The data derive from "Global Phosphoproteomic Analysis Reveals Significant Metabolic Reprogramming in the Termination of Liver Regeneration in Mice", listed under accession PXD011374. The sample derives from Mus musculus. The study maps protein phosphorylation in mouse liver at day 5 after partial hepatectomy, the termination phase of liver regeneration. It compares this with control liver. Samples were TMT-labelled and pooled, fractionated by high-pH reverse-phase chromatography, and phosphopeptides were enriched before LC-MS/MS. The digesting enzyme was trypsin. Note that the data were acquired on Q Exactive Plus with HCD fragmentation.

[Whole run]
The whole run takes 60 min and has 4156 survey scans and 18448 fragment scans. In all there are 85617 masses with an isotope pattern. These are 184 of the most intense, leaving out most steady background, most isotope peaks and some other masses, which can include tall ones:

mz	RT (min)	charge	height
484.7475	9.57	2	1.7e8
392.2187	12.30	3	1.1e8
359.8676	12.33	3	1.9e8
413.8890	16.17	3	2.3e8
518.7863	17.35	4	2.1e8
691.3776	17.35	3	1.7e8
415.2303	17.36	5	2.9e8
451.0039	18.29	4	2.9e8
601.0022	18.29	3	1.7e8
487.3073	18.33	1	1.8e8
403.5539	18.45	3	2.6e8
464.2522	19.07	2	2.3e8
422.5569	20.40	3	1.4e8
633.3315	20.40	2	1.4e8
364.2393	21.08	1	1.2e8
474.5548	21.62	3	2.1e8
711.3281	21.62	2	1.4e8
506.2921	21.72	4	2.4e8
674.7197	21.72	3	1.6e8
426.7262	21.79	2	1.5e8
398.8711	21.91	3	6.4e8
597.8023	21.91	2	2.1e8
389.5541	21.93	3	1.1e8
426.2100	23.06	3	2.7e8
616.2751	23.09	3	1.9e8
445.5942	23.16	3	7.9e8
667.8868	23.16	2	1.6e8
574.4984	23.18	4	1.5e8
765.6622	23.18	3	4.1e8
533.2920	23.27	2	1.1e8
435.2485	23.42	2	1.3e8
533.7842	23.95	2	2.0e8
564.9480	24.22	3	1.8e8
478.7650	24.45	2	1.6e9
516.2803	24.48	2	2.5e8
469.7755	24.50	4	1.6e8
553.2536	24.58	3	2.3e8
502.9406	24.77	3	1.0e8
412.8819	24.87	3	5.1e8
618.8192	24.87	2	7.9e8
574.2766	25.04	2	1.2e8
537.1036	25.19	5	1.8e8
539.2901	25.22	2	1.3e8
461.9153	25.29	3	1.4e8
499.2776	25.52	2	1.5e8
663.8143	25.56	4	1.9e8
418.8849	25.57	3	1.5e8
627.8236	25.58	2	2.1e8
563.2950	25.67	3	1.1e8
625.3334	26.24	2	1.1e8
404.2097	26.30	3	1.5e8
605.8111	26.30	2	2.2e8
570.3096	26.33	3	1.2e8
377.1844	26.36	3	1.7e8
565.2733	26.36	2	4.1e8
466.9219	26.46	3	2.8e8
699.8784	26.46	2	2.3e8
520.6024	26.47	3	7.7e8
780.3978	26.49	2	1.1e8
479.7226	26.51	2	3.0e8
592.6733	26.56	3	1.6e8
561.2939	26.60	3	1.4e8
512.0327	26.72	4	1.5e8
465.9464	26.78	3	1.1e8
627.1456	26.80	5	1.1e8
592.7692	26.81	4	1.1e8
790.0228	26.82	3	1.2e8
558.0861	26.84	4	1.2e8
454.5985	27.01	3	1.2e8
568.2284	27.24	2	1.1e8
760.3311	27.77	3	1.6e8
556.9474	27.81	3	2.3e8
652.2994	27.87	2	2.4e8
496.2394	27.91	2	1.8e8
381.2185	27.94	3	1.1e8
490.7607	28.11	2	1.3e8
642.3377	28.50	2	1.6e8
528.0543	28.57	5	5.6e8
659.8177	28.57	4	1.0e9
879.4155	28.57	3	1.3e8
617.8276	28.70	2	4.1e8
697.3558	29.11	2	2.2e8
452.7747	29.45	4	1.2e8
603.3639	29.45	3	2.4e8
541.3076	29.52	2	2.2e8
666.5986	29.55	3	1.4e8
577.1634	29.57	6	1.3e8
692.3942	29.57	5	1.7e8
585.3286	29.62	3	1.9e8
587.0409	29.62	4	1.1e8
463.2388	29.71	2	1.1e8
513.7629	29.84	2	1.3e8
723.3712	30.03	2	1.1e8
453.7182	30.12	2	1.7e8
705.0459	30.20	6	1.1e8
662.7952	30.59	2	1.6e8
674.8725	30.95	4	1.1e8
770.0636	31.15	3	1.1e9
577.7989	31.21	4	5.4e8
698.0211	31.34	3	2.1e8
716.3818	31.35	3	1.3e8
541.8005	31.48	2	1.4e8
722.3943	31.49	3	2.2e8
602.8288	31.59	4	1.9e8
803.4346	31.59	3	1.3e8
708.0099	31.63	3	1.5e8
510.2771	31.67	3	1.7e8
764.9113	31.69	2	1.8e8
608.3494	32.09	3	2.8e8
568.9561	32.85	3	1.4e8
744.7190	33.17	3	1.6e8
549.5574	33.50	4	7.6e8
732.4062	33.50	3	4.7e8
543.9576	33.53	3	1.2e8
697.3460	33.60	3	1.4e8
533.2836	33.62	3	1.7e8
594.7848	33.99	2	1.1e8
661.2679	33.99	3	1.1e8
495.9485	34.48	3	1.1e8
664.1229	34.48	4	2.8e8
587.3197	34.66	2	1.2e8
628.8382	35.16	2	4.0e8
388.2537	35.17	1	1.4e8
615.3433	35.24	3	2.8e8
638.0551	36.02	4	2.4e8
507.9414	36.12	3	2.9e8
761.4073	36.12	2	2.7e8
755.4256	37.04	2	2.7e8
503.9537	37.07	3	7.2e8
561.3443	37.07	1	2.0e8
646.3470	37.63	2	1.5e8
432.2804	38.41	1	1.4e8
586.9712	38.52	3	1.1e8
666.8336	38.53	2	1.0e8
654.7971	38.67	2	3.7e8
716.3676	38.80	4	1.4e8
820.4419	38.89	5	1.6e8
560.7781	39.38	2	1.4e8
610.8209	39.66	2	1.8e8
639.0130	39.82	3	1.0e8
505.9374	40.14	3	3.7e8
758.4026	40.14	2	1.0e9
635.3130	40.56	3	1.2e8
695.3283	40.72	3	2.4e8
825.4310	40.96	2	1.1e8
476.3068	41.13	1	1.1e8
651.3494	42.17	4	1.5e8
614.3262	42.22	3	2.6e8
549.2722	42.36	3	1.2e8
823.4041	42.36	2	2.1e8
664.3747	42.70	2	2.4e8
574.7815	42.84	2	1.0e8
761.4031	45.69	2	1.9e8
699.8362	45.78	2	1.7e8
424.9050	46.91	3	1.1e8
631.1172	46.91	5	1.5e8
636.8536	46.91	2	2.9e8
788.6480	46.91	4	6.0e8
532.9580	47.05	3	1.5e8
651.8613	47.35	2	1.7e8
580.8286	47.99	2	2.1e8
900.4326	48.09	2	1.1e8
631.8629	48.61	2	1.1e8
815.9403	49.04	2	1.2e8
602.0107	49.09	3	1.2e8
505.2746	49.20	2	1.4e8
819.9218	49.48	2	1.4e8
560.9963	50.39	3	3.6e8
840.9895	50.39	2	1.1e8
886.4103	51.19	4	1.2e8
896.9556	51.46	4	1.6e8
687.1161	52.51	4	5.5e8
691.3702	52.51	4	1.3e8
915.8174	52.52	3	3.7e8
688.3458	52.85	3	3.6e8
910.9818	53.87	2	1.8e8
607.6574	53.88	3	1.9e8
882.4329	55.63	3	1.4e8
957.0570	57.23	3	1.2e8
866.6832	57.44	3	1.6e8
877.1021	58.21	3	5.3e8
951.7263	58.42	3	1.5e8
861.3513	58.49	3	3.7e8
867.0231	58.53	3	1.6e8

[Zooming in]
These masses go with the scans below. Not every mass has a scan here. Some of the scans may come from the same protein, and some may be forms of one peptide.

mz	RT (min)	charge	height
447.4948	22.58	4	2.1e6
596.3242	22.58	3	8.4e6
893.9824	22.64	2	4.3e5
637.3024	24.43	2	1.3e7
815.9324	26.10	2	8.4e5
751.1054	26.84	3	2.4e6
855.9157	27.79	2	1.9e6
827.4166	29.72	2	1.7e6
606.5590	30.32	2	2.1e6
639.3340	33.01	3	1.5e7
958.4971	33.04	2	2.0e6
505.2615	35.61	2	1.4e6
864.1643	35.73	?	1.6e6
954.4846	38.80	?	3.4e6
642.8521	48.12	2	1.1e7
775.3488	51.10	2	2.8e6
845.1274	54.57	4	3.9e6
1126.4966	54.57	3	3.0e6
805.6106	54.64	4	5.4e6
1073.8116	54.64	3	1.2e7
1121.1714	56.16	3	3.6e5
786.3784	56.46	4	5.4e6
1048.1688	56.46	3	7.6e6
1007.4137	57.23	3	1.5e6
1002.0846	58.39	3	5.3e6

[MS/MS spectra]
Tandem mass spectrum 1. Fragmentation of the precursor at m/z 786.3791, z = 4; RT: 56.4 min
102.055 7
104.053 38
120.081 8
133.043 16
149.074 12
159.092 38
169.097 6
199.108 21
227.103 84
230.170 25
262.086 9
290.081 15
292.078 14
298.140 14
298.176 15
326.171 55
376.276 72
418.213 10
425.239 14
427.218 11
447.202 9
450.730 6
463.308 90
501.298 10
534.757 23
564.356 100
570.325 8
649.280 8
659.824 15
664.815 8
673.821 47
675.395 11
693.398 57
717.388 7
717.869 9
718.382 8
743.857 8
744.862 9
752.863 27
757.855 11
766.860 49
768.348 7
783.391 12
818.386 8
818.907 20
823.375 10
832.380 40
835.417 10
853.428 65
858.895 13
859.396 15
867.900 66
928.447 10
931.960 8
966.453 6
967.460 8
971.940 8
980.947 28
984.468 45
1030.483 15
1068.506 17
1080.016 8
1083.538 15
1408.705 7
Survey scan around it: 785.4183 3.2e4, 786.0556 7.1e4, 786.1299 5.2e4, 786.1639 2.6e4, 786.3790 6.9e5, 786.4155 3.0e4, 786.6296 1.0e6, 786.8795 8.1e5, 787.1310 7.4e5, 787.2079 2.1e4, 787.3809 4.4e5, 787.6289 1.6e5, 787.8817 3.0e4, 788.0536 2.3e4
First choice: [+229.1629]-RDS[+79.9663]FIGTPYWMAPEVVMC[+57.0215]ETSK[+229.1629]
ID confidence: 50%
Runners-up: [+229.1629]-RDSFIGT[+79.9663]PYWMAPEVVMC[+57.0215]ETSK[+229.1629], 45%
Annotation (best match): 102.055 E immonium; 104.053 M immonium; 120.081 F immonium; 133.043 C(cam) immonium; 159.092 W immonium; 169.097 internal AP; 199.108 internal TP; 227.103 internal PE; 230.170 cleaved tag; 262.086 internal C[+57.0215]E-CO; 290.081 internal C[+57.0215]E; 292.078 internal MC[+57.0215]; 298.140 internal APE; 326.171 internal PEV; 376.276 y1; 418.213 y5-H2O++; 425.239 internal PEVV; 427.218 y5++; 447.202 internal PYW; 463.308 y2; 501.298 b2; 534.757 b7-H2O++; 564.356 y3; 570.325 b3-H3PO4; 649.280 internal PYWMA; 664.815 b9-H2O++; 673.821 b9++; 693.398 y4; 717.388 b4-H3PO4; 717.869 b10-H3PO4++; 757.855 b10-H2O++; 766.860 b10++; 783.391 b11-H3PO4++; 818.907 b12-H3PO4++; 823.375 b11-H2O++; 832.380 b11++; 835.417 y5-H2O; 853.428 y5; 858.895 b12-H2O++; 859.396 b12-H2O++ isotope; 867.900 b12++; 928.447 b5; 931.960 b14-H3PO4++; 966.453 y6-H2O; 967.460 b6-H2O; 971.940 b14-H2O++; 980.947 b14++; 984.468 y6; 1030.483 b15++; 1068.506 b7-H2O; 1080.016 b16++; 1083.538 y7; 1408.705 y10

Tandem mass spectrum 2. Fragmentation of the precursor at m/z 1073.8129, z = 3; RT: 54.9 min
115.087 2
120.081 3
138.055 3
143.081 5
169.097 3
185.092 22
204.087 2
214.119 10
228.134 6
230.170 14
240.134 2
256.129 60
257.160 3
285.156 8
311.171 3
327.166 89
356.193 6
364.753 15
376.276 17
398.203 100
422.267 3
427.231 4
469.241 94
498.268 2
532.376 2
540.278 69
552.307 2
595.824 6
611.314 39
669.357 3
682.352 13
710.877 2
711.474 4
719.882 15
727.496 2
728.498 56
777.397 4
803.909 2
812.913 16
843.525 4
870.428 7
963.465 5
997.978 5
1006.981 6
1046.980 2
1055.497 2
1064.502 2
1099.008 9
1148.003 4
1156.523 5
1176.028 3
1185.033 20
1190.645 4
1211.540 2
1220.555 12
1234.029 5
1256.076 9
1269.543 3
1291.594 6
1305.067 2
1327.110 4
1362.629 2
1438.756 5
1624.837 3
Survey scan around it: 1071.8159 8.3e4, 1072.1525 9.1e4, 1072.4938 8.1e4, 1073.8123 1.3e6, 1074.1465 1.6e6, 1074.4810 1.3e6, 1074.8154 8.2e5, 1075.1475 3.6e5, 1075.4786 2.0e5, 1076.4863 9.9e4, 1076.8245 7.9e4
First choice: [+42.0106]-AAAAAAAAAAGDSDS[+79.9663]WDADTFSMEDPVRK[+229.1629]
ID confidence: 65%
Runners-up: [+42.0106]-AAAAAAAAAAGDS[+79.9663]DSWDADTFSMEDPVRK[+229.1629], 35%
Annotation (best match): 115.087 internal AA-CO; 120.081 F immonium; 143.081 internal AA; 185.092 b2; 214.119 internal AAA; 228.134 a3; 230.170 cleaved tag; 256.129 b3; 285.156 internal AAAA; 327.166 b4; 364.753 y4++; 376.276 y1; 398.203 b5; 422.267 y5++; 469.241 b6; 532.376 y2; 540.278 b7; 552.307 y7++; 595.824 y8++; 611.314 b8; 669.357 y9++; 682.352 b9; 710.877 y10-H2O++; 711.474 y4-NH3; 719.882 y10++; 728.498 y4; 777.397 y11++; 803.909 y12-H2O++; 812.913 y12++; 843.525 y5; 870.428 y13++; 963.465 y14++; 997.978 y15-H3PO4++; 1055.497 y16-H3PO4++; 1099.008 y17-H3PO4++; 1148.003 y17++; 1156.523 y18-H3PO4++; 1185.033 y19-H3PO4++; 1190.645 y8; 1220.555 y20-H3PO4++; 1234.029 y19++; 1256.076 y21-H3PO4++; 1269.543 y20++; 1291.594 y22-H3PO4++; 1305.067 y21++; 1327.110 y23-H3PO4++; 1362.629 y24-H3PO4++; 1438.756 y10

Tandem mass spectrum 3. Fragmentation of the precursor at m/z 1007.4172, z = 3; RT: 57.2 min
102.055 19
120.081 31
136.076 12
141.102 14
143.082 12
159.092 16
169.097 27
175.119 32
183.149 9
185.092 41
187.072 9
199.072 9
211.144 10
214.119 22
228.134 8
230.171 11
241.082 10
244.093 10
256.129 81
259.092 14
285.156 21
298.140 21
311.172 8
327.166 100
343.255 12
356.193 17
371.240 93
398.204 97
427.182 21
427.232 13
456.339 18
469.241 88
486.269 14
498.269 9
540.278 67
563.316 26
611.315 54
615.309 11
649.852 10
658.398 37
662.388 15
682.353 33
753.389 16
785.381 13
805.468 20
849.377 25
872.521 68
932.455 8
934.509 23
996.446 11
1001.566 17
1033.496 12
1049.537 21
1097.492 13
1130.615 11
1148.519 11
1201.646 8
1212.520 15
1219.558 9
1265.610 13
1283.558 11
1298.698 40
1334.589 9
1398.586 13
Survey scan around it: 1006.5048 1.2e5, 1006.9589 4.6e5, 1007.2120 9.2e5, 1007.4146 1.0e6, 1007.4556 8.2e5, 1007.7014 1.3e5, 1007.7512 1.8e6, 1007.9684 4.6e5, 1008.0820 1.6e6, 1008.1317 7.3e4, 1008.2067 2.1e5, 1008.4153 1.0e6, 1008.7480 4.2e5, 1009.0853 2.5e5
First choice: [+42.0106]-AAAAAAAAAAAAGDSDS[+79.9663]WDADTFSM[+15.9949]EDPVR
ID confidence: 50%
Runners-up: [+42.0106]-AAAAAAAAAAAAGDS[+79.9663]DSWDADTFSM[+15.9949]EDPVR, 50%
Annotation (best match): 102.055 E immonium; 120.081 F immonium; 143.082 internal AA; 159.092 W immonium; 175.119 y1; 185.092 b2; 187.072 internal DA; 214.119 internal AAA; 228.134 a3; 244.093 internal AGD; 256.129 b3; 285.156 internal AAAA; 327.166 b4; 371.240 y3; 398.204 b5; 469.241 b6; 486.269 y4; 540.278 b7; 611.315 b8; 615.309 y5; 682.353 b9; 753.389 b10; 785.381 y7-CH4SO; 849.377 y7; 996.446 y8; 1033.496 y9-CH4SO; 1097.492 y9; 1148.519 y10-CH4SO; 1212.520 y10; 1219.558 y11-CH4SO; 1283.558 y11; 1334.589 y12-CH4SO; 1398.586 y12

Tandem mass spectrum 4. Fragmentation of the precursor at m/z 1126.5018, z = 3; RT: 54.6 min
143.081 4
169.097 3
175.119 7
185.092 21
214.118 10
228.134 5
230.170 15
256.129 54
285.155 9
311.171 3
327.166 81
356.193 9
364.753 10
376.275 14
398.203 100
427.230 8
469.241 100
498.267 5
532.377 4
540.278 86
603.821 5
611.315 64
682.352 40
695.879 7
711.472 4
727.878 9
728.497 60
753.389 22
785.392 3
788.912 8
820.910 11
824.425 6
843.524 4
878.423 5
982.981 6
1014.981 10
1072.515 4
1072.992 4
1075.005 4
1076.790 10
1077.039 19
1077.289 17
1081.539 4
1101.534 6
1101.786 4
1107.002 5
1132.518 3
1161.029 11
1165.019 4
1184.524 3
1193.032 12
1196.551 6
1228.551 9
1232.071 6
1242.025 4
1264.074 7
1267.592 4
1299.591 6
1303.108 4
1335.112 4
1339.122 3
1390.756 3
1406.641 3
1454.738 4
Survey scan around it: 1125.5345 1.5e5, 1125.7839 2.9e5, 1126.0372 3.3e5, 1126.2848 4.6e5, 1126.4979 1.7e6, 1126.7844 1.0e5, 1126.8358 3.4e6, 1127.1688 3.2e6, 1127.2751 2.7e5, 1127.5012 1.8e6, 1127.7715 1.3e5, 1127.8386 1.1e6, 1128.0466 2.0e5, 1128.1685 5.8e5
First choice: [+42.0106]-AAAAAAAAAAAAGDS[+79.9663]DSWDADTFSM[+15.9949]EDPVRK[+229.1629]
ID confidence: 95%
Runners-up: none found
Annotation: 143.081 internal AA; 185.092 b2; 214.118 internal AAA; 228.134 a3; 230.170 cleaved tag; 256.129 b3; 285.155 internal AAAA; 327.166 b4; 364.753 y4++; 376.275 y1; 398.203 b5; 469.241 b6; 532.377 y2; 540.278 b7; 603.821 y8++; 611.315 b8; 682.352 b9; 695.879 y10-CH4SO++; 711.472 y4-NH3; 727.878 y10++; 728.497 y4; 753.389 b10; 785.392 y11++; 788.912 y12-CH4SO++; 820.910 y12++; 824.425 b11; 843.524 y5; 878.423 y13++; 982.981 y15-CH4SO++; 1014.981 y15++; 1107.002 y17-H3PO4++; 1193.032 y19-H3PO4++; 1228.551 y20-H3PO4++; 1242.025 y19++; 1264.074 y21-H3PO4++; 1299.591 y22-H3PO4++; 1335.112 y23-H3PO4++; 1390.756 y10-CH4SO; 1454.738 y10

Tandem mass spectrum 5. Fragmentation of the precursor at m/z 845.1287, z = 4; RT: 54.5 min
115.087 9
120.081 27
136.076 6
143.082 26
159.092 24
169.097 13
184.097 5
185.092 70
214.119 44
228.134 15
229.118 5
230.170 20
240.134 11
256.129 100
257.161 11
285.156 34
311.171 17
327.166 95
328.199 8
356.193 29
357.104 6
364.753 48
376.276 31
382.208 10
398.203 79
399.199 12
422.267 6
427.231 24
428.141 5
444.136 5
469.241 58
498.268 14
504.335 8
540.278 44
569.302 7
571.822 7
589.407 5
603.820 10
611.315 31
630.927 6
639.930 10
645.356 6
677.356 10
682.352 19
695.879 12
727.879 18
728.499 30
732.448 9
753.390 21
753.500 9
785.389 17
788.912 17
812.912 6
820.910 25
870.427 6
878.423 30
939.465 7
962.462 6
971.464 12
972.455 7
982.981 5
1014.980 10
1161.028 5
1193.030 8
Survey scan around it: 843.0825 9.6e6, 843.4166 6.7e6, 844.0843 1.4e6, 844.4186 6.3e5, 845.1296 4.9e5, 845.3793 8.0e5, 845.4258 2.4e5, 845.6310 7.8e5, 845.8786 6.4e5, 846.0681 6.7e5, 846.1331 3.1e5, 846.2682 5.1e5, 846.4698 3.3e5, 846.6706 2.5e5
The same neutral mass as scan 4, in a different charge state and at about the same time. The peaks in common include scan 4's y4, y4++, y8++, y10++, y11++, y12++, y13++ and y15++.
First choice: [+42.0106]-AAAAAAAAAAAAGDS[+79.9663]DSWDADTFSM[+15.9949]EDPVRK[+229.1629]
ID confidence: 90%
Runners-up: [+42.0106]-AAAAAAAAAAAAGDSDS[+79.9663]WDADTFSM[+15.9949]EDPVRK[+229.1629], 10%
Annotation (best match): 115.087 internal AA-CO; 120.081 F immonium; 143.082 internal AA; 159.092 W immonium; 185.092 b2; 214.119 internal AAA; 228.134 a3; 230.170 cleaved tag; 256.129 b3; 285.156 internal AAAA; 327.166 b4; 364.753 y4++; 376.276 y1; 398.203 b5; 422.267 y5++; 469.241 b6; 540.278 b7; 571.822 y8-CH4SO++; 603.820 y8++; 611.315 b8; 645.356 y9-CH4SO++; 677.356 y9++; 682.352 b9; 695.879 y10-CH4SO++; 727.879 y10++; 728.499 y4; 753.390 b10; 785.389 y11++; 788.912 y12-CH4SO++; 820.910 y12++; 878.423 y13++; 939.465 y14-CH4SO++; 962.462 y14-H2O++; 971.464 y14++; 982.981 y15-CH4SO++; 1014.980 y15++; 1193.030 y19-H3PO4++

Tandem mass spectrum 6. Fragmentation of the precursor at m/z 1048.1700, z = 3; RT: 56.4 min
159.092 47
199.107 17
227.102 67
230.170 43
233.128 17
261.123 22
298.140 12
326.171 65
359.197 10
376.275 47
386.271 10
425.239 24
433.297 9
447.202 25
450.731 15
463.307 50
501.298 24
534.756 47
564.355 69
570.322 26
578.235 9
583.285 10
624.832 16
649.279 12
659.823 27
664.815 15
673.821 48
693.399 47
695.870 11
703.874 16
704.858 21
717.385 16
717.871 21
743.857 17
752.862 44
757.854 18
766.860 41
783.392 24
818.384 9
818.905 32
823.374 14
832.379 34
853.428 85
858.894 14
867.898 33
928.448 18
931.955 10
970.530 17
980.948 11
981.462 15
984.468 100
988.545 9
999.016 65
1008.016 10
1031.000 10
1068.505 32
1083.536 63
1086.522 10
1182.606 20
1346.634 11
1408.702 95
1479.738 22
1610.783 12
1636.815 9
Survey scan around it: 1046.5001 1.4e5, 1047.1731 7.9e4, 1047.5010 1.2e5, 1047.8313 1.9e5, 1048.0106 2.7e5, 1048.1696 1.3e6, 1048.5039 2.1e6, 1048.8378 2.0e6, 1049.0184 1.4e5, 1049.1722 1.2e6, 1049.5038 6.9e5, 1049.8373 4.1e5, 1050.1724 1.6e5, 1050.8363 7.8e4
First choice: [+229.1629]-RDS[+79.9663]FIGTPYWMAPEVVMC[+57.0215]ETSK[+229.1629]
ID confidence: 98%
Runners-up: none found
Annotation: 159.092 W immonium; 199.107 internal TP; 227.102 internal PE; 230.170 cleaved tag; 233.128 internal PY-CO; 261.123 internal PY; 298.140 internal APE; 326.171 internal PEV; 359.197 b4-H3PO4++; 376.275 y1; 386.271 b1; 425.239 internal PEVV; 447.202 internal PYW; 463.307 y2; 501.298 b2; 534.756 b7-H2O++; 564.355 y3; 570.322 b3-H3PO4; 583.285 b8-H2O++; 624.832 b9-H3PO4++; 649.279 internal PYWMA; 664.815 b9-H2O++; 673.821 b9++; 693.399 y4; 704.858 y10++; 717.385 b4-H3PO4; 717.871 b10-H3PO4++; 757.854 b10-H2O++; 766.860 b10++; 783.392 b11-H3PO4++; 818.905 b12-H3PO4++; 823.374 b11-H2O++; 832.379 b11++; 853.428 y5; 858.894 b12-H2O++; 867.898 b12++; 928.448 b5; 931.955 b14-H3PO4++; 980.948 b14++; 984.468 y6; 988.545 b7-H3PO4; 1068.505 b7-H2O; 1083.536 y7; 1086.522 b7; 1182.606 y8; 1346.634 b9; 1408.702 y10; 1479.738 y11; 1610.783 y12; 1636.815 b12-H3PO4

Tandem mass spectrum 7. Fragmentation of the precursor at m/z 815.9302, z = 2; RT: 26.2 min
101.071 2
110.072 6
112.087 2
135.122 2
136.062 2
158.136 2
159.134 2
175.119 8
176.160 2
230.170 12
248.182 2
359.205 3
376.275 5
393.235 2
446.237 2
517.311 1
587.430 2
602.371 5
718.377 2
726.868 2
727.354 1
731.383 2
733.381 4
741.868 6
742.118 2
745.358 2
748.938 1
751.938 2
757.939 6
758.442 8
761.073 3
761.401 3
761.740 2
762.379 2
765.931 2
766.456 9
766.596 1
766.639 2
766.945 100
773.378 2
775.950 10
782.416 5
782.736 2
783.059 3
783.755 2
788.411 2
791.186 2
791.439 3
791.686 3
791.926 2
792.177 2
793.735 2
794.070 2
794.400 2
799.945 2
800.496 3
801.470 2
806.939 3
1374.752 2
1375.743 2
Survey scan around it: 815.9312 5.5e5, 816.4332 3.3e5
First choice: [+229.1629]-K[+229.1629]SGS[+79.9663]ISSSPSR
ID confidence: 45%
Runners-up: [+229.1629]-K[+229.1629]S[+79.9663]GSISSSPSR, 45%
Annotation (best match): 112.087 R-NH3 immonium; 175.119 y1; 230.170 cleaved tag; 359.205 y3; 446.237 y4; 587.430 b1; 733.381 y7; 766.945 prec-H3PO4++

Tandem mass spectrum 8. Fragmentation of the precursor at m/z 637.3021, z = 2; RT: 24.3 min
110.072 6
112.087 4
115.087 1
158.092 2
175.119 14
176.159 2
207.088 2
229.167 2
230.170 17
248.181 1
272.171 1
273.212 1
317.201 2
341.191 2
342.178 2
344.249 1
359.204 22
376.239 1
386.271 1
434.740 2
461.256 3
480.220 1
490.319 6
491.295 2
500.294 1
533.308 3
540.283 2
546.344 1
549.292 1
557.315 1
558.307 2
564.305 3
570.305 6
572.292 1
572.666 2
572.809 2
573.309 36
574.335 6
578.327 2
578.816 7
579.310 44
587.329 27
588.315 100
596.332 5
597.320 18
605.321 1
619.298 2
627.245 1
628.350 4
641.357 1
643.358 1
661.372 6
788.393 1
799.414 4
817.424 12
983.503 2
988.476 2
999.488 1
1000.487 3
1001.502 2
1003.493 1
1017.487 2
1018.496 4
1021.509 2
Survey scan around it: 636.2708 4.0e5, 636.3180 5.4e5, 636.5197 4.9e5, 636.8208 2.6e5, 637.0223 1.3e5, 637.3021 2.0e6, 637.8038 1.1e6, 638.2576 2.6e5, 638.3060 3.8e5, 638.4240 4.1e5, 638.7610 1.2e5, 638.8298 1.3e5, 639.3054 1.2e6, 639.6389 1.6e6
First choice: [+229.1629]-SGSISSS[+79.9663]PSR
ID confidence: 90%
Runners-up: [+229.1629]-SGSISS[+79.9663]SPSR, 5%
Annotation (best match): 112.087 R-NH3 immonium; 158.092 y1-NH3; 175.119 y1; 230.170 cleaved tag; 317.201 b1; 341.191 y3-H2O; 342.178 y3-NH3; 359.204 y3; 461.256 b3; 546.344 a4; 574.335 b4; 588.315 prec-H3PO4++; 643.358 b5-H2O; 661.372 b5; 817.424 b7-H3PO4; 1001.502 b9-H3PO4

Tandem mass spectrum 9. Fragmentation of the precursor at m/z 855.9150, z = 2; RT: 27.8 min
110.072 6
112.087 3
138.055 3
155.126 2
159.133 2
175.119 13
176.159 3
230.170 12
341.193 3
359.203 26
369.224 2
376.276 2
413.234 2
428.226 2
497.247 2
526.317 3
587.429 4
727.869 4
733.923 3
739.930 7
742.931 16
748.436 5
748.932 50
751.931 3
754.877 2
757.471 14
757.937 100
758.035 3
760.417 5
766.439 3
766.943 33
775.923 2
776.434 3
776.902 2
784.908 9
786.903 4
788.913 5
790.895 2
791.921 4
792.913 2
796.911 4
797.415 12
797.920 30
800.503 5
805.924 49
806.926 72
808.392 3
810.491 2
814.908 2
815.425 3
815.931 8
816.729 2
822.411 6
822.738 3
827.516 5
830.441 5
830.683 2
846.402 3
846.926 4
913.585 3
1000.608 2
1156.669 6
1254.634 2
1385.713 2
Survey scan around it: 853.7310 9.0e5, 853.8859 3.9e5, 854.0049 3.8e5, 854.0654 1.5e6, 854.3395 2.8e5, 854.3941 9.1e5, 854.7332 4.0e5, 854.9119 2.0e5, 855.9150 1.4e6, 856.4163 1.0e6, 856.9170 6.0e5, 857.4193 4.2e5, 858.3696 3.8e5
First choice: [+229.1629]-K[+229.1629]SGS[+79.9663]ISSS[+79.9663]PSR
ID confidence: 45%
Runners-up: [+229.1629]-K[+229.1629]S[+79.9663]GSISSS[+79.9663]PSR, 30%; [+229.1629]-K[+229.1629]SGSIS[+79.9663]SS[+79.9663]PSR, 10%; [+229.1629]-K[+229.1629]SGSISS[+79.9663]S[+79.9663]PSR, 5%
Annotation (best match): 112.087 R-NH3 immonium; 175.119 y1; 230.170 cleaved tag; 341.193 y3-H2O; 359.203 y3; 428.226 y4-H3PO4; 587.429 b1; 800.503 b4-H3PO4; 806.926 prec-H3PO4++; 846.926 prec-H2O++; 913.585 b5-H3PO4; 1000.608 b6-H3PO4; 1254.634 b8-H3PO4

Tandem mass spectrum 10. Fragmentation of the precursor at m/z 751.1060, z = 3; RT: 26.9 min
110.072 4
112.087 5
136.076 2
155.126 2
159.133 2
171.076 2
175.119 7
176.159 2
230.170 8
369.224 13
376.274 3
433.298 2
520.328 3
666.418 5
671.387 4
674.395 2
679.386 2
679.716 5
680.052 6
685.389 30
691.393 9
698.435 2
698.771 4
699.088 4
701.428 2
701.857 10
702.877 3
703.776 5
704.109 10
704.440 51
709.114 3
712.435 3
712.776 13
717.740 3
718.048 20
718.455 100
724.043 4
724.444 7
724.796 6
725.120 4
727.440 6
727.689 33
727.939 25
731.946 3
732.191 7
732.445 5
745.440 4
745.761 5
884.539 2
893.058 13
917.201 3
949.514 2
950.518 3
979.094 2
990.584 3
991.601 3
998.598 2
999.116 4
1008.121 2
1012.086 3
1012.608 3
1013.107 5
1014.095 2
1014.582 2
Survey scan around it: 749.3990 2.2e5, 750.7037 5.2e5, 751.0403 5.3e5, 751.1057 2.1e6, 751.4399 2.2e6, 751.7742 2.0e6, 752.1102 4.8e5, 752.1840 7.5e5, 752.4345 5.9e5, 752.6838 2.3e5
First choice: unidentified

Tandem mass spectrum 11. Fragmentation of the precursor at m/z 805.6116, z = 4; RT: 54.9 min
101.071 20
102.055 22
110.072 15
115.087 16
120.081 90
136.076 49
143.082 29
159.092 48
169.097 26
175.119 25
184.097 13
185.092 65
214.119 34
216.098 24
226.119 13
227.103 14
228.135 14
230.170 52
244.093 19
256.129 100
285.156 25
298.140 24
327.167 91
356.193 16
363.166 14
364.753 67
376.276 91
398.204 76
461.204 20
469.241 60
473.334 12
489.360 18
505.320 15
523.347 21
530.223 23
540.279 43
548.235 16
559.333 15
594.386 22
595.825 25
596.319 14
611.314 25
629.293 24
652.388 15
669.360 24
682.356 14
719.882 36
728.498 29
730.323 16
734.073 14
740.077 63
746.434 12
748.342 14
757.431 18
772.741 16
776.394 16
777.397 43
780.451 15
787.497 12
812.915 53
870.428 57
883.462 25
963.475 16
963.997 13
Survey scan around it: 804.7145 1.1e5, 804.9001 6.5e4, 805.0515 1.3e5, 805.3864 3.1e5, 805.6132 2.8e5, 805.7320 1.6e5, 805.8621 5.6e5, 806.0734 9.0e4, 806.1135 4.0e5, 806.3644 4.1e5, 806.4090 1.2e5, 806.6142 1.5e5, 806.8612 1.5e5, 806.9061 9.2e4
Against scan 4, the neutral mass is about 158.07 Da lighter. Recurring here: that scan's b5, b6, b7, b8, b9, y1, y4 and y4++.
First choice: [+42.0106]-AAAAAAAAAAGDS[+79.9663]DSWDADTFSMEDPVRK[+229.1629]
ID confidence: 70%
Runners-up: [+42.0106]-AAAAAAAAAAGDSDS[+79.9663]WDADTFSMEDPVRK[+229.1629], 30%
Annotation (best match): 102.055 E immonium; 115.087 internal AA-CO; 120.081 F immonium; 143.082 internal AA; 159.092 W immonium; 185.092 b2; 214.119 internal AAA; 228.135 a3; 230.170 cleaved tag; 244.093 internal AGD; 256.129 b3; 285.156 internal AAAA; 327.167 b4; 364.753 y4++; 376.276 y1; 398.204 b5; 469.241 b6; 540.279 b7; 595.825 y8++; 611.314 b8; 669.360 y9++; 682.356 b9; 719.882 y10++; 728.498 y4; 777.397 y11++; 812.915 y12++; 870.428 y13++; 963.475 y14++

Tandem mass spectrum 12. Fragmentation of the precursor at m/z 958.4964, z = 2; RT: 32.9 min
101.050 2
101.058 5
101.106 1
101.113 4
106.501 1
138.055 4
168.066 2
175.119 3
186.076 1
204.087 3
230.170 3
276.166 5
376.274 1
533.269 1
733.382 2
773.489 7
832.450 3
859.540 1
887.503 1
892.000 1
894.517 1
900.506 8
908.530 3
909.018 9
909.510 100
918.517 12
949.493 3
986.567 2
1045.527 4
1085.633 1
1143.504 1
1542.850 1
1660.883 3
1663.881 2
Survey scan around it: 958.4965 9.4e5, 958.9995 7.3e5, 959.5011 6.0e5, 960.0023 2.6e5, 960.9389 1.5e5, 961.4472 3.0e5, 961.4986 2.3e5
First choice: [+229.1629]-AK[+229.1629]DSGS[+79.9663]VSLQETR
ID confidence: 50%
Runners-up: [+229.1629]-AK[+229.1629]DS[+79.9663]GSVSLQETR, 50%
Annotation (best match): 175.119 y1; 230.170 cleaved tag; 276.166 y2; 533.269 y4; 733.382 y6; 773.489 b3; 832.450 y7; 909.510 prec-H3PO4++; 949.493 prec-H2O++; 986.567 b6-H3PO4; 1045.527 y10-H3PO4; 1085.633 b7-H3PO4; 1143.504 y10; 1542.850 b11-H3PO4

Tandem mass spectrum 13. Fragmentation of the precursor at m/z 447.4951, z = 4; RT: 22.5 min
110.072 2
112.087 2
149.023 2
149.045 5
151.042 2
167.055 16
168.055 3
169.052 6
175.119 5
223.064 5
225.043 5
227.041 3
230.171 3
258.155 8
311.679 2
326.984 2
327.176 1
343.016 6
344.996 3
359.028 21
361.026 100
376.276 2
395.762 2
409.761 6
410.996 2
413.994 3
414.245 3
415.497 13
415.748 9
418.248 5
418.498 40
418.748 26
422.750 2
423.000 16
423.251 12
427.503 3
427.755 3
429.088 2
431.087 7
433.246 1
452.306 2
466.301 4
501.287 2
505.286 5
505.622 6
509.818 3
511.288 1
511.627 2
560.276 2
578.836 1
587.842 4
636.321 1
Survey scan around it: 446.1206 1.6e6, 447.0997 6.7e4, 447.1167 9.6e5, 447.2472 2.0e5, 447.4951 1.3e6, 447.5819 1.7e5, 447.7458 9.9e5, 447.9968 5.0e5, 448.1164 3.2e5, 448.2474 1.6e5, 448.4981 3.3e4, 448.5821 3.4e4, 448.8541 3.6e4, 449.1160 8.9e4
First choice: [+229.1629]-K[+229.1629]SGSISSS[+79.9663]PSRR
ID confidence: 65%
Runners-up: [+229.1629]-K[+229.1629]SGSISS[+79.9663]SPSRR, 20%; none of these, 15%
Annotation (best match): 112.087 R-NH3 immonium; 175.119 y1; 230.171 cleaved tag; 258.155 y4++; 409.761 b4++; 418.248 y3; 423.000 prec-H3PO4++++; 423.251 prec-H3PO4++++ isotope; 466.301 b5++; 509.818 b6++; 587.842 b8-H3PO4++

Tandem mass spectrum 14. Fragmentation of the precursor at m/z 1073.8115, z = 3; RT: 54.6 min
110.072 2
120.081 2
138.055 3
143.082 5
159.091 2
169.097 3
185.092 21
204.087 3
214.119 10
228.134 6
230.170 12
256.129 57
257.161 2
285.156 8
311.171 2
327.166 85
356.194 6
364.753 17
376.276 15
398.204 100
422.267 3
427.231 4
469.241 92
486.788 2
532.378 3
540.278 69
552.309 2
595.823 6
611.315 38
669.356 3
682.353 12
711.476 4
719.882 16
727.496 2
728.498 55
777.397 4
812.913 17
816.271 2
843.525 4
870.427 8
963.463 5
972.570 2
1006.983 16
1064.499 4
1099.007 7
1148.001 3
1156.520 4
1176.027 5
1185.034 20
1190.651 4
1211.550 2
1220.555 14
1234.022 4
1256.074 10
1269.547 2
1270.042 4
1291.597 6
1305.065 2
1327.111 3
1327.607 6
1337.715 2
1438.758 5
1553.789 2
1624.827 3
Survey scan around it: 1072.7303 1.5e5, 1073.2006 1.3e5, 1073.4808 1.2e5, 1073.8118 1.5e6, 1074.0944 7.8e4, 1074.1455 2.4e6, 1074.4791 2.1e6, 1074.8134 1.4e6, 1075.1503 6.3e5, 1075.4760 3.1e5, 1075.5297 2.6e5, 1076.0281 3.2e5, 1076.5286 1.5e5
Relative to scan 4, this peptide measures about 158.07 Da lighter. Recurring here: scan 4's b7, b8, b9, y1, y2, y4, y4++ and y5.
First choice: [+42.0106]-AAAAAAAAAAGDS[+79.9663]DSWDADTFSMEDPVRK[+229.1629]
ID confidence: 99%
Runners-up: none found
Annotation: 120.081 F immonium; 143.082 internal AA; 159.091 W immonium; 185.092 b2; 214.119 internal AAA; 228.134 a3; 230.170 cleaved tag; 256.129 b3; 285.156 internal AAAA; 327.166 b4; 364.753 y4++; 376.276 y1; 398.204 b5; 422.267 y5++; 469.241 b6; 486.788 y6++; 532.378 y2; 540.278 b7; 552.309 y7++; 595.823 y8++; 611.315 b8; 669.356 y9++; 682.353 b9; 711.476 y4-NH3; 719.882 y10++; 728.498 y4; 777.397 y11++; 812.913 y12++; 843.525 y5; 870.427 y13++; 963.463 y14++; 972.570 y6; 1006.983 y15++; 1064.499 y16++; 1099.007 y17-H3PO4++; 1148.001 y17++; 1156.520 y18-H3PO4++; 1185.034 y19-H3PO4++; 1190.651 y8; 1220.555 y20-H3PO4++; 1234.022 y19++; 1256.074 y21-H3PO4++; 1269.547 y20++; 1270.042 y20++ isotope; 1291.597 y22-H3PO4++; 1305.065 y21++; 1327.111 y23-H3PO4++; 1327.607 y23-H3PO4++ isotope; 1337.715 y9; 1438.758 y10; 1553.789 y11; 1624.827 y12

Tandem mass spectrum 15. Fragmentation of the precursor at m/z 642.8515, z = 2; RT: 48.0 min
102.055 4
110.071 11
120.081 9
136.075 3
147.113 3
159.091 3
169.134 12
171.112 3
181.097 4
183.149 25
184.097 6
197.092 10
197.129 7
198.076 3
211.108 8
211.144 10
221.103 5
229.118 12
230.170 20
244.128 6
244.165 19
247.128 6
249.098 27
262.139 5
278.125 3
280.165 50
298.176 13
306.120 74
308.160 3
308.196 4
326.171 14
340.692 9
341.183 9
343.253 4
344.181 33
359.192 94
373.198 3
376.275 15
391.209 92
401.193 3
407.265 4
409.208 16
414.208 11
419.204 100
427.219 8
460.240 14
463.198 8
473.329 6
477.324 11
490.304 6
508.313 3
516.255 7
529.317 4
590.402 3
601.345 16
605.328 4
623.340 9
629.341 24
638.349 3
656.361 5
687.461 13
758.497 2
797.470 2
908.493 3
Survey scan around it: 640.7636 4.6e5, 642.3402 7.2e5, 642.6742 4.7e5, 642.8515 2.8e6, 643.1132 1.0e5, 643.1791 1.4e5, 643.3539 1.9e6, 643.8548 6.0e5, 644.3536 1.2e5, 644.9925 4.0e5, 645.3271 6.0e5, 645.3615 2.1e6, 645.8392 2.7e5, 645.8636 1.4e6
First choice: no peptide assigned

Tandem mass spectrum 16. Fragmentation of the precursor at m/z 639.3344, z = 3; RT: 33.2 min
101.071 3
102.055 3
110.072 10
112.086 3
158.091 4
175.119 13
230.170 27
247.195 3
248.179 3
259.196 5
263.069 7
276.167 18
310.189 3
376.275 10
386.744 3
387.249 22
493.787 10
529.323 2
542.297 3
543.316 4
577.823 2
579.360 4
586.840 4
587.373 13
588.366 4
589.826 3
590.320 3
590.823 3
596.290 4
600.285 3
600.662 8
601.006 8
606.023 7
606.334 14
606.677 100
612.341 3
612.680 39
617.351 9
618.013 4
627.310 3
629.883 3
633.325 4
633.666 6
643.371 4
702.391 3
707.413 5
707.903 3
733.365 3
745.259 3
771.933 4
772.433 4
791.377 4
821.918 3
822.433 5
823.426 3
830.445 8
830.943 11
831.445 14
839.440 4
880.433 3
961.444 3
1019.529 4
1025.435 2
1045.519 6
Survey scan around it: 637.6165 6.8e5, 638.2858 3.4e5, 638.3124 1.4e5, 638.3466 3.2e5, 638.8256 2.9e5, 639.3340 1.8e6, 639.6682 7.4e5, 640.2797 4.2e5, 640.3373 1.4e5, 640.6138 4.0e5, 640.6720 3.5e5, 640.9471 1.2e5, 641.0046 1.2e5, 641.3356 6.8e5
First choice: [+229.1629]-AK[+229.1629]DSGS[+79.9663]VSLQETR
ID confidence: 65%
Runners-up: [+229.1629]-AK[+229.1629]DS[+79.9663]GSVSLQETR, 30%
Annotation (best match): 101.071 Q immonium; 102.055 E immonium; 112.086 R-NH3 immonium; 158.091 y1-NH3; 175.119 y1; 230.170 cleaved tag; 276.167 y2; 387.249 b3++; 493.787 b6-H3PO4++; 543.316 b7-H3PO4++; 586.840 b8-H3PO4++; 606.677 prec-H3PO4+++; 627.310 b8-NH3++; 633.325 prec-H2O+++; 633.666 prec-NH3+++; 643.371 b9-H3PO4++; 707.413 b10-H3PO4++; 771.933 b11-H3PO4++; 772.433 b11-H3PO4++ isotope; 1045.519 y10-H3PO4

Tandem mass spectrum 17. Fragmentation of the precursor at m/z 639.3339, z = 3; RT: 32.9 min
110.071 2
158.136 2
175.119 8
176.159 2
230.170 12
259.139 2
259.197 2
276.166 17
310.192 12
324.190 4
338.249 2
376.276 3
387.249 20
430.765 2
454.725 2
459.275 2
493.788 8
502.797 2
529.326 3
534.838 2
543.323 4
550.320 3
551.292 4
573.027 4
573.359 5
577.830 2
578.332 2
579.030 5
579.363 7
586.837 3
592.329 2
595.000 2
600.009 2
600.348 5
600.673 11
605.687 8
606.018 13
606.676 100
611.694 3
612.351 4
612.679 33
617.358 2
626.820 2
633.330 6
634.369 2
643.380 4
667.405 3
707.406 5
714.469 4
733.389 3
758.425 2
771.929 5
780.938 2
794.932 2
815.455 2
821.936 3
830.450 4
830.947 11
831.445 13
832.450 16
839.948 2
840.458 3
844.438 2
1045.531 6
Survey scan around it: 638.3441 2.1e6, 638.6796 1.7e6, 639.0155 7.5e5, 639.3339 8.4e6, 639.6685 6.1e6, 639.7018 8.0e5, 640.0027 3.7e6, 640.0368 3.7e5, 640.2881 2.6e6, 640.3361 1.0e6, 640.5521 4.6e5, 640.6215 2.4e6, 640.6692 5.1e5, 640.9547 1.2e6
First choice: [+229.1629]-AK[+229.1629]DSGS[+79.9663]VSLQETR
ID confidence: 98%
Runners-up: none found
Annotation: 175.119 y1; 230.170 cleaved tag; 259.139 y2-NH3; 276.166 y2; 387.249 b3++; 430.765 b4++; 459.275 b5++; 493.788 b6-H3PO4++; 543.323 b7-H3PO4++; 586.837 b8-H3PO4++; 606.676 prec-H3PO4+++; 626.820 b8-H2O++; 633.330 prec-H2O+++; 643.380 b9-H3PO4++; 707.406 b10-H3PO4++; 733.389 y6; 771.929 b11-H3PO4++; 832.450 y7; 1045.531 y10-H3PO4

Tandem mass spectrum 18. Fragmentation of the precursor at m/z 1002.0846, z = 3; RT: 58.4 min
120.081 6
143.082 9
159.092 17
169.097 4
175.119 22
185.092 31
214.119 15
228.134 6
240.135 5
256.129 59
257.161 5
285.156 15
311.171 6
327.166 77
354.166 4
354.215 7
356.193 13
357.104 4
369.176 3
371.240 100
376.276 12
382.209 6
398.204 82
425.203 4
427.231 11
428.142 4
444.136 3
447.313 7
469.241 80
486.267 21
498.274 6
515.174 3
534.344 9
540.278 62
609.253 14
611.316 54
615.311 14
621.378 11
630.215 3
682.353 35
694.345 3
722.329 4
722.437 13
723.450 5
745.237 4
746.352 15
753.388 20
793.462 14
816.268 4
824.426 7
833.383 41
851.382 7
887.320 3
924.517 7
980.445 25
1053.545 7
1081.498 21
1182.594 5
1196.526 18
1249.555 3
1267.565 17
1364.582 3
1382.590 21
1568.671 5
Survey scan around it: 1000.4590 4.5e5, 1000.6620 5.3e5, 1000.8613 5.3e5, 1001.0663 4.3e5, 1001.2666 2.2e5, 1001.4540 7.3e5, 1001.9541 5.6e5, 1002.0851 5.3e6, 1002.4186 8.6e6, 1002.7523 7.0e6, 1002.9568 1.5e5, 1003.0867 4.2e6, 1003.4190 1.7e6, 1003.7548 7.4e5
Compared with scan 4, this peptide measures about 373.25 Da lighter. The peaks in common include scan 4's b4, b5, b6, b7, b8, b9, b10 and b11. Moved by the same mass: scan 4's y10 to 1081.498 (y9 here).
First choice: [+42.0106]-AAAAAAAAAAAAGDS[+79.9663]DSWDADTFSMEDPVR
ID confidence: 55%
Runners-up: [+42.0106]-AAAAAAAAAAAAGDSDS[+79.9663]WDADTFSMEDPVR, 40%
Annotation (best match): 120.081 F immonium; 143.082 internal AA; 159.092 W immonium; 175.119 y1; 185.092 b2; 214.119 internal AAA; 228.134 a3; 256.129 b3; 257.161 y2-NH3; 285.156 internal AAAA; 327.166 b4; 354.215 y3-NH3; 371.240 y3; 398.204 b5; 469.241 b6; 486.267 y4; 540.278 b7; 611.316 b8; 615.311 y5; 682.353 b9; 746.352 y6; 753.388 b10; 824.426 b11; 833.383 y7; 980.445 y8; 1081.498 y9; 1196.526 y10; 1249.555 y11-H2O; 1267.565 y11; 1364.582 y12-H2O; 1382.590 y12; 1568.671 y13

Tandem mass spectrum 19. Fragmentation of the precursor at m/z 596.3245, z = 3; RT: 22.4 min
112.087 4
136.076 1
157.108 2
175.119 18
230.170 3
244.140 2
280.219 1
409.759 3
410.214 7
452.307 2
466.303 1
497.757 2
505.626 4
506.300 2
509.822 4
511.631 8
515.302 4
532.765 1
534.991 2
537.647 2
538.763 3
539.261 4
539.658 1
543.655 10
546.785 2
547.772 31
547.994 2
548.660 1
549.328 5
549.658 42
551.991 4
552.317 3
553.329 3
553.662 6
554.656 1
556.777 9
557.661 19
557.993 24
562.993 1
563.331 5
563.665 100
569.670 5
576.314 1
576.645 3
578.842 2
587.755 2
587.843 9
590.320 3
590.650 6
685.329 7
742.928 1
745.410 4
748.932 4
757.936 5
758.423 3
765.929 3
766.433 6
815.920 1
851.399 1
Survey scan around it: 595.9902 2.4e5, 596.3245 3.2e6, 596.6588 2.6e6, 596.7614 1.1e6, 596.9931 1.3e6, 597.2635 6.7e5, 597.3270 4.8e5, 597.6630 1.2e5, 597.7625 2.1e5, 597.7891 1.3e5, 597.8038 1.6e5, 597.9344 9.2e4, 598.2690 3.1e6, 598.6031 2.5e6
First choice: [+229.1629]-K[+229.1629]SGSISSS[+79.9663]PSRR
ID confidence: 85%
Runners-up: [+229.1629]-K[+229.1629]SGSISS[+79.9663]SPSRR, 10%
Annotation (best match): 112.087 R-NH3 immonium; 157.108 y1-H2O; 175.119 y1; 230.170 cleaved tag; 409.759 b4++; 466.303 b5++; 509.822 b6++; 515.302 y4; 553.329 b7++; 563.665 prec-H3PO4+++; 587.843 b8-H3PO4++; 590.320 prec-H2O+++; 590.650 prec-NH3+++; 757.936 b11-H3PO4++

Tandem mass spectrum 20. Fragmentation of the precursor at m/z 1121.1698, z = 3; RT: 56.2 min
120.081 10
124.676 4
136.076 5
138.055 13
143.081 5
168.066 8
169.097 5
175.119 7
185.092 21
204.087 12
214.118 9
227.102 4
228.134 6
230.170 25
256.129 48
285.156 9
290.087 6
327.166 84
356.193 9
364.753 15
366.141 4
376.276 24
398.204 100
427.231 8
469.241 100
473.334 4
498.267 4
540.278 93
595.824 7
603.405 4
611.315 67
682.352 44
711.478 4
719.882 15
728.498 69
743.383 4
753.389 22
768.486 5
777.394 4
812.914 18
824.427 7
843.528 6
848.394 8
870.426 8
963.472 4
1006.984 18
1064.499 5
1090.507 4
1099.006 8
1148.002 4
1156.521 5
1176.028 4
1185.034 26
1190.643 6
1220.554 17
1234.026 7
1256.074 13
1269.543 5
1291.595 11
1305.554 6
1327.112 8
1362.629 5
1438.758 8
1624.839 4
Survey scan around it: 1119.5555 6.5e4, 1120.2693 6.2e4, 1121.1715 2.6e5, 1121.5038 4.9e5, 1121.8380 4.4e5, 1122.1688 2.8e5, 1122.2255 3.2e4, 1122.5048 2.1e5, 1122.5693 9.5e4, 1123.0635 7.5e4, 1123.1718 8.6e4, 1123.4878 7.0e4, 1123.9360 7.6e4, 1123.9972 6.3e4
Compared with scan 4, this peptide measures about 16.00 Da lighter. Recurring here: that scan's b8, b9, b10, b11, y1, y4, y4++ and y5. Moved by the same mass, divided by the ion's charge: scan 4's y8++ to 595.824, y10 to 1438.758, y10++ to 719.882, y11++ to 777.394, y12++ to 812.914.
First choice: [+42.0106]-AAAAAAAAAAAAGDS[+79.9663]DSWDADTFSMEDPVRK[+229.1629]
ID confidence: 99%
Runners-up: none found
Annotation: 120.081 F immonium; 143.081 internal AA; 185.092 b2; 214.118 internal AAA; 228.134 a3; 230.170 cleaved tag; 256.129 b3; 285.156 internal AAAA; 327.166 b4; 364.753 y4++; 376.276 y1; 398.204 b5; 469.241 b6; 540.278 b7; 595.824 y8++; 611.315 b8; 682.352 b9; 711.478 y4-NH3; 719.882 y10++; 728.498 y4; 753.389 b10; 777.394 y11++; 812.914 y12++; 824.427 b11; 843.528 y5; 870.426 y13++; 963.472 y14++; 1006.984 y15++; 1064.499 y16++; 1099.006 y17-H3PO4++; 1148.002 y17++; 1156.521 y18-H3PO4++; 1185.034 y19-H3PO4++; 1190.643 y8; 1220.554 y20-H3PO4++; 1234.026 y19++; 1256.074 y21-H3PO4++; 1269.543 y20++; 1291.595 y22-H3PO4++; 1327.112 y23-H3PO4++; 1362.629 y24-H3PO4++; 1438.758 y10

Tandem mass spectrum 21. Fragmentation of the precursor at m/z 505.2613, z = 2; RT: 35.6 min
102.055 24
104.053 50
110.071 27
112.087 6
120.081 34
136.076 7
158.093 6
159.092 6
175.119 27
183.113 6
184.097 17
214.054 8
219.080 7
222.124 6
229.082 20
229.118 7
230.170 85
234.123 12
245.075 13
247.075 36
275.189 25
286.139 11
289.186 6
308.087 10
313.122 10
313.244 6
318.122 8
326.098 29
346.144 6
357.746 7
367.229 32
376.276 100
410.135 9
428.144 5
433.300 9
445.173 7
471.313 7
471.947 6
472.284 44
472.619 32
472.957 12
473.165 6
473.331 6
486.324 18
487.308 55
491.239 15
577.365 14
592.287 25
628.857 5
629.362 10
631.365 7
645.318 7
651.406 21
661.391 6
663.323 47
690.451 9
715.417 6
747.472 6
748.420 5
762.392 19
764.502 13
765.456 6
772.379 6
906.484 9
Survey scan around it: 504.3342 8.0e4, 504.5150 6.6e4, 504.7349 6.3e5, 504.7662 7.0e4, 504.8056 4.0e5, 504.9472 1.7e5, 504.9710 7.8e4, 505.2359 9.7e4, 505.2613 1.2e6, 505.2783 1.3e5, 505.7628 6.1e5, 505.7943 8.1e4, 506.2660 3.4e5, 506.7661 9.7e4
First choice: unknown

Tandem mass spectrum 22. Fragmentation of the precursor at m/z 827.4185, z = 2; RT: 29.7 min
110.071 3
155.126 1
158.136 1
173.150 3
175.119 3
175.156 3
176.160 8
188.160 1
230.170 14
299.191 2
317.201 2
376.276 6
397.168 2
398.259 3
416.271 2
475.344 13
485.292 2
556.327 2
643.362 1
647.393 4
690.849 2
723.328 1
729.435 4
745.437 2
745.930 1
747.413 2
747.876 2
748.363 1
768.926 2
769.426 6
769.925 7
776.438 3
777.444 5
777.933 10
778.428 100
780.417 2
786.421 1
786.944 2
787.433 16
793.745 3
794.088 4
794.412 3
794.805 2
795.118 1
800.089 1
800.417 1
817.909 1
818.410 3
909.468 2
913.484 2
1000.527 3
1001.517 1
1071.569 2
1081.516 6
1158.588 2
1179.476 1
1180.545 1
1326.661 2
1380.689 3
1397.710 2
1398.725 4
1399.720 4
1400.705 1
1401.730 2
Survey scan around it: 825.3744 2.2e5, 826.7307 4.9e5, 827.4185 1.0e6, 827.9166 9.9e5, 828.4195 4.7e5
First choice: [+229.1629]-S[+79.9663]VSASHEGDVK[+229.1629]
ID confidence: 65%
Runners-up: [+229.1629]-SVS[+79.9663]ASHEGDVK[+229.1629], 30%
Annotation (best match): 110.071 H immonium; 230.170 cleaved tag; 376.276 y1; 397.168 b1; 398.259 b2-H3PO4; 475.344 y2; 485.292 b3-H3PO4; 556.327 b4-H3PO4; 643.362 b5-H3PO4; 647.393 y4; 723.328 b5-H2O; 776.438 y5; 778.428 prec-H3PO4++; 780.417 b6-H3PO4; 818.410 prec-H2O++; 909.468 b7-H3PO4; 913.484 y6; 1000.527 y7; 1071.569 y8; 1081.516 b9-H3PO4; 1158.588 y9; 1179.476 b9

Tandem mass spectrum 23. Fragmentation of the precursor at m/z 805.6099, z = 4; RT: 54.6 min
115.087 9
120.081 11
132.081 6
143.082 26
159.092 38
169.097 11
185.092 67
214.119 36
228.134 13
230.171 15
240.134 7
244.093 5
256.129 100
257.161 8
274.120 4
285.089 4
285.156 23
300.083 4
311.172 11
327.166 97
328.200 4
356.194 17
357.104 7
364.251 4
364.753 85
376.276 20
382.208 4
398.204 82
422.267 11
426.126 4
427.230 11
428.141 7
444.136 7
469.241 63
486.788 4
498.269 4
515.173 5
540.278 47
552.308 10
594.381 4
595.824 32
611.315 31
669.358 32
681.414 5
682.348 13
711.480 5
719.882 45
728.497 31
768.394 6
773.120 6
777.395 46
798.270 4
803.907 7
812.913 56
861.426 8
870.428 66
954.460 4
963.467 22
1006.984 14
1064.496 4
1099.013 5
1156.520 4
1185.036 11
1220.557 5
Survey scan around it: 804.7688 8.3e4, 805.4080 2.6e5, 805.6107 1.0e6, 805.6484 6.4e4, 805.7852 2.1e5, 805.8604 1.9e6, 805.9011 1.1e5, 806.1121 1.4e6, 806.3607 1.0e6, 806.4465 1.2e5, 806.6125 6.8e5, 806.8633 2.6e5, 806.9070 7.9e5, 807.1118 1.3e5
The same neutral mass as scan 14, in a different charge state and at about the same time. Recurring here: scan 14's y9++, y10++, y11++, y12++, y13++, y14++, y15++ and y16++.
First choice: [+42.0106]-AAAAAAAAAAGDS[+79.9663]DSWDADTFSMEDPVRK[+229.1629]
ID confidence: 98%
Runners-up: none found
Annotation: 115.087 internal AA-CO; 120.081 F immonium; 143.082 internal AA; 159.092 W immonium; 185.092 b2; 214.119 internal AAA; 228.134 a3; 230.171 cleaved tag; 244.093 internal AGD; 256.129 b3; 274.120 internal SW; 285.156 internal AAAA; 327.166 b4; 364.753 y4++; 376.276 y1; 398.204 b5; 422.267 y5++; 469.241 b6; 486.788 y6++; 540.278 b7; 552.308 y7++; 595.824 y8++; 611.315 b8; 669.358 y9++; 682.348 b9; 719.882 y10++; 728.497 y4; 768.394 y11-H2O++; 777.395 y11++; 803.907 y12-H2O++; 812.913 y12++; 861.426 y13-H2O++; 870.428 y13++; 954.460 y14-H2O++; 963.467 y14++; 1006.984 y15++; 1064.496 y16++; 1099.013 y17-H3PO4++; 1156.520 y18-H3PO4++; 1185.036 y19-H3PO4++; 1220.557 y20-H3PO4++

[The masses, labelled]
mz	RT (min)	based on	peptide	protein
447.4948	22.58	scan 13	[+229.1629]-K[+229.1629]SGSISSS[+79.9663]PSRR (site uncertain)	Lbr
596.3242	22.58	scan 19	[+229.1629]-K[+229.1629]SGSISSS[+79.9663]PSRR (site uncertain)	Lbr
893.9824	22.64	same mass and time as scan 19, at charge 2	[+229.1629]-K[+229.1629]SGSISSS[+79.9663]PSRR (site uncertain)	Lbr
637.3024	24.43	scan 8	[+229.1629]-SGSISSS[+79.9663]PSR (site uncertain)	Lbr
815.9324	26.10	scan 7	[+229.1629]-K[+229.1629]SGS[+79.9663]ISSSPSR (site uncertain)	Lbr
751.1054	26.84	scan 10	unassigned	-
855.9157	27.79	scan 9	[+229.1629]-K[+229.1629]SGS[+79.9663]ISSS[+79.9663]PSR (site uncertain)	Lbr
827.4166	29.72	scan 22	[+229.1629]-S[+79.9663]VSASHEGDVK[+229.1629] (site uncertain)	Lbr
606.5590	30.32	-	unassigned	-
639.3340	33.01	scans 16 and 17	[+229.1629]-AK[+229.1629]DSGS[+79.9663]VSLQETR	Slk
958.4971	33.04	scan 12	[+229.1629]-AK[+229.1629]DSGS[+79.9663]VSLQETR (site uncertain)	Slk
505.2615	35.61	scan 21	unassigned	-
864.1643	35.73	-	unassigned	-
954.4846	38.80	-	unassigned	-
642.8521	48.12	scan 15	unassigned	-
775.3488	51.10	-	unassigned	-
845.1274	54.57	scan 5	[+42.0106]-AAAAAAAAAAAAGDS[+79.9663]DSWDADTFSM[+15.9949]EDPVRK[+229.1629] (site uncertain)	Eif3j2
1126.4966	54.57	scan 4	[+42.0106]-AAAAAAAAAAAAGDS[+79.9663]DSWDADTFSM[+15.9949]EDPVRK[+229.1629]	Eif3j2
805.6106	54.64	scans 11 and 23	[+42.0106]-AAAAAAAAAAGDS[+79.9663]DSWDADTFSMEDPVRK[+229.1629]	Eif3j2 (or a close relative)
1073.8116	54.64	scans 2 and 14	[+42.0106]-AAAAAAAAAAGDS[+79.9663]DSWDADTFSMEDPVRK[+229.1629]	Eif3j2 (or a close relative)
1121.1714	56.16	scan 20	[+42.0106]-AAAAAAAAAAAAGDS[+79.9663]DSWDADTFSMEDPVRK[+229.1629]	Eif3j2
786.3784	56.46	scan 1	[+229.1629]-RDS[+79.9663]FIGTPYWMAPEVVMC[+57.0215]ETSK[+229.1629] (site uncertain)	Slk
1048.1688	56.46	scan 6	[+229.1629]-RDS[+79.9663]FIGTPYWMAPEVVMC[+57.0215]ETSK[+229.1629]	Slk
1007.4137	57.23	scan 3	[+42.0106]-AAAAAAAAAAAAGDSDS[+79.9663]WDADTFSM[+15.9949]EDPVR (site uncertain)	Eif3j2
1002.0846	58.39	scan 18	[+42.0106]-AAAAAAAAAAAAGDS[+79.9663]DSWDADTFSMEDPVR (site uncertain)	Eif3j2

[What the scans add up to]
- Scans 1, 6, 12, 16 and 17: 2 peptides of STE20-like serine/threonine-protein kinase (Slk, O54988). These scans cover residues 187-208 and 772-784 of its 1233 residues.
- Scans 2, 3, 4, 5, 11, 14, 18, 20 and 23: 3 peptides of Eukaryotic translation initiation factor 3 subunit J-B (Eif3j2, Q66JS6). These scans cover residues 2-32 of its 263 residues. 1 of the peptides could also come from a close relative.
- Scans 7, 8, 9, 13, 19 and 22: 4 peptides of Delta(14)-sterol reductase LBR (Lbr, Q3U9G9). These scans cover residues 64-75 and 101-111 of its 626 residues.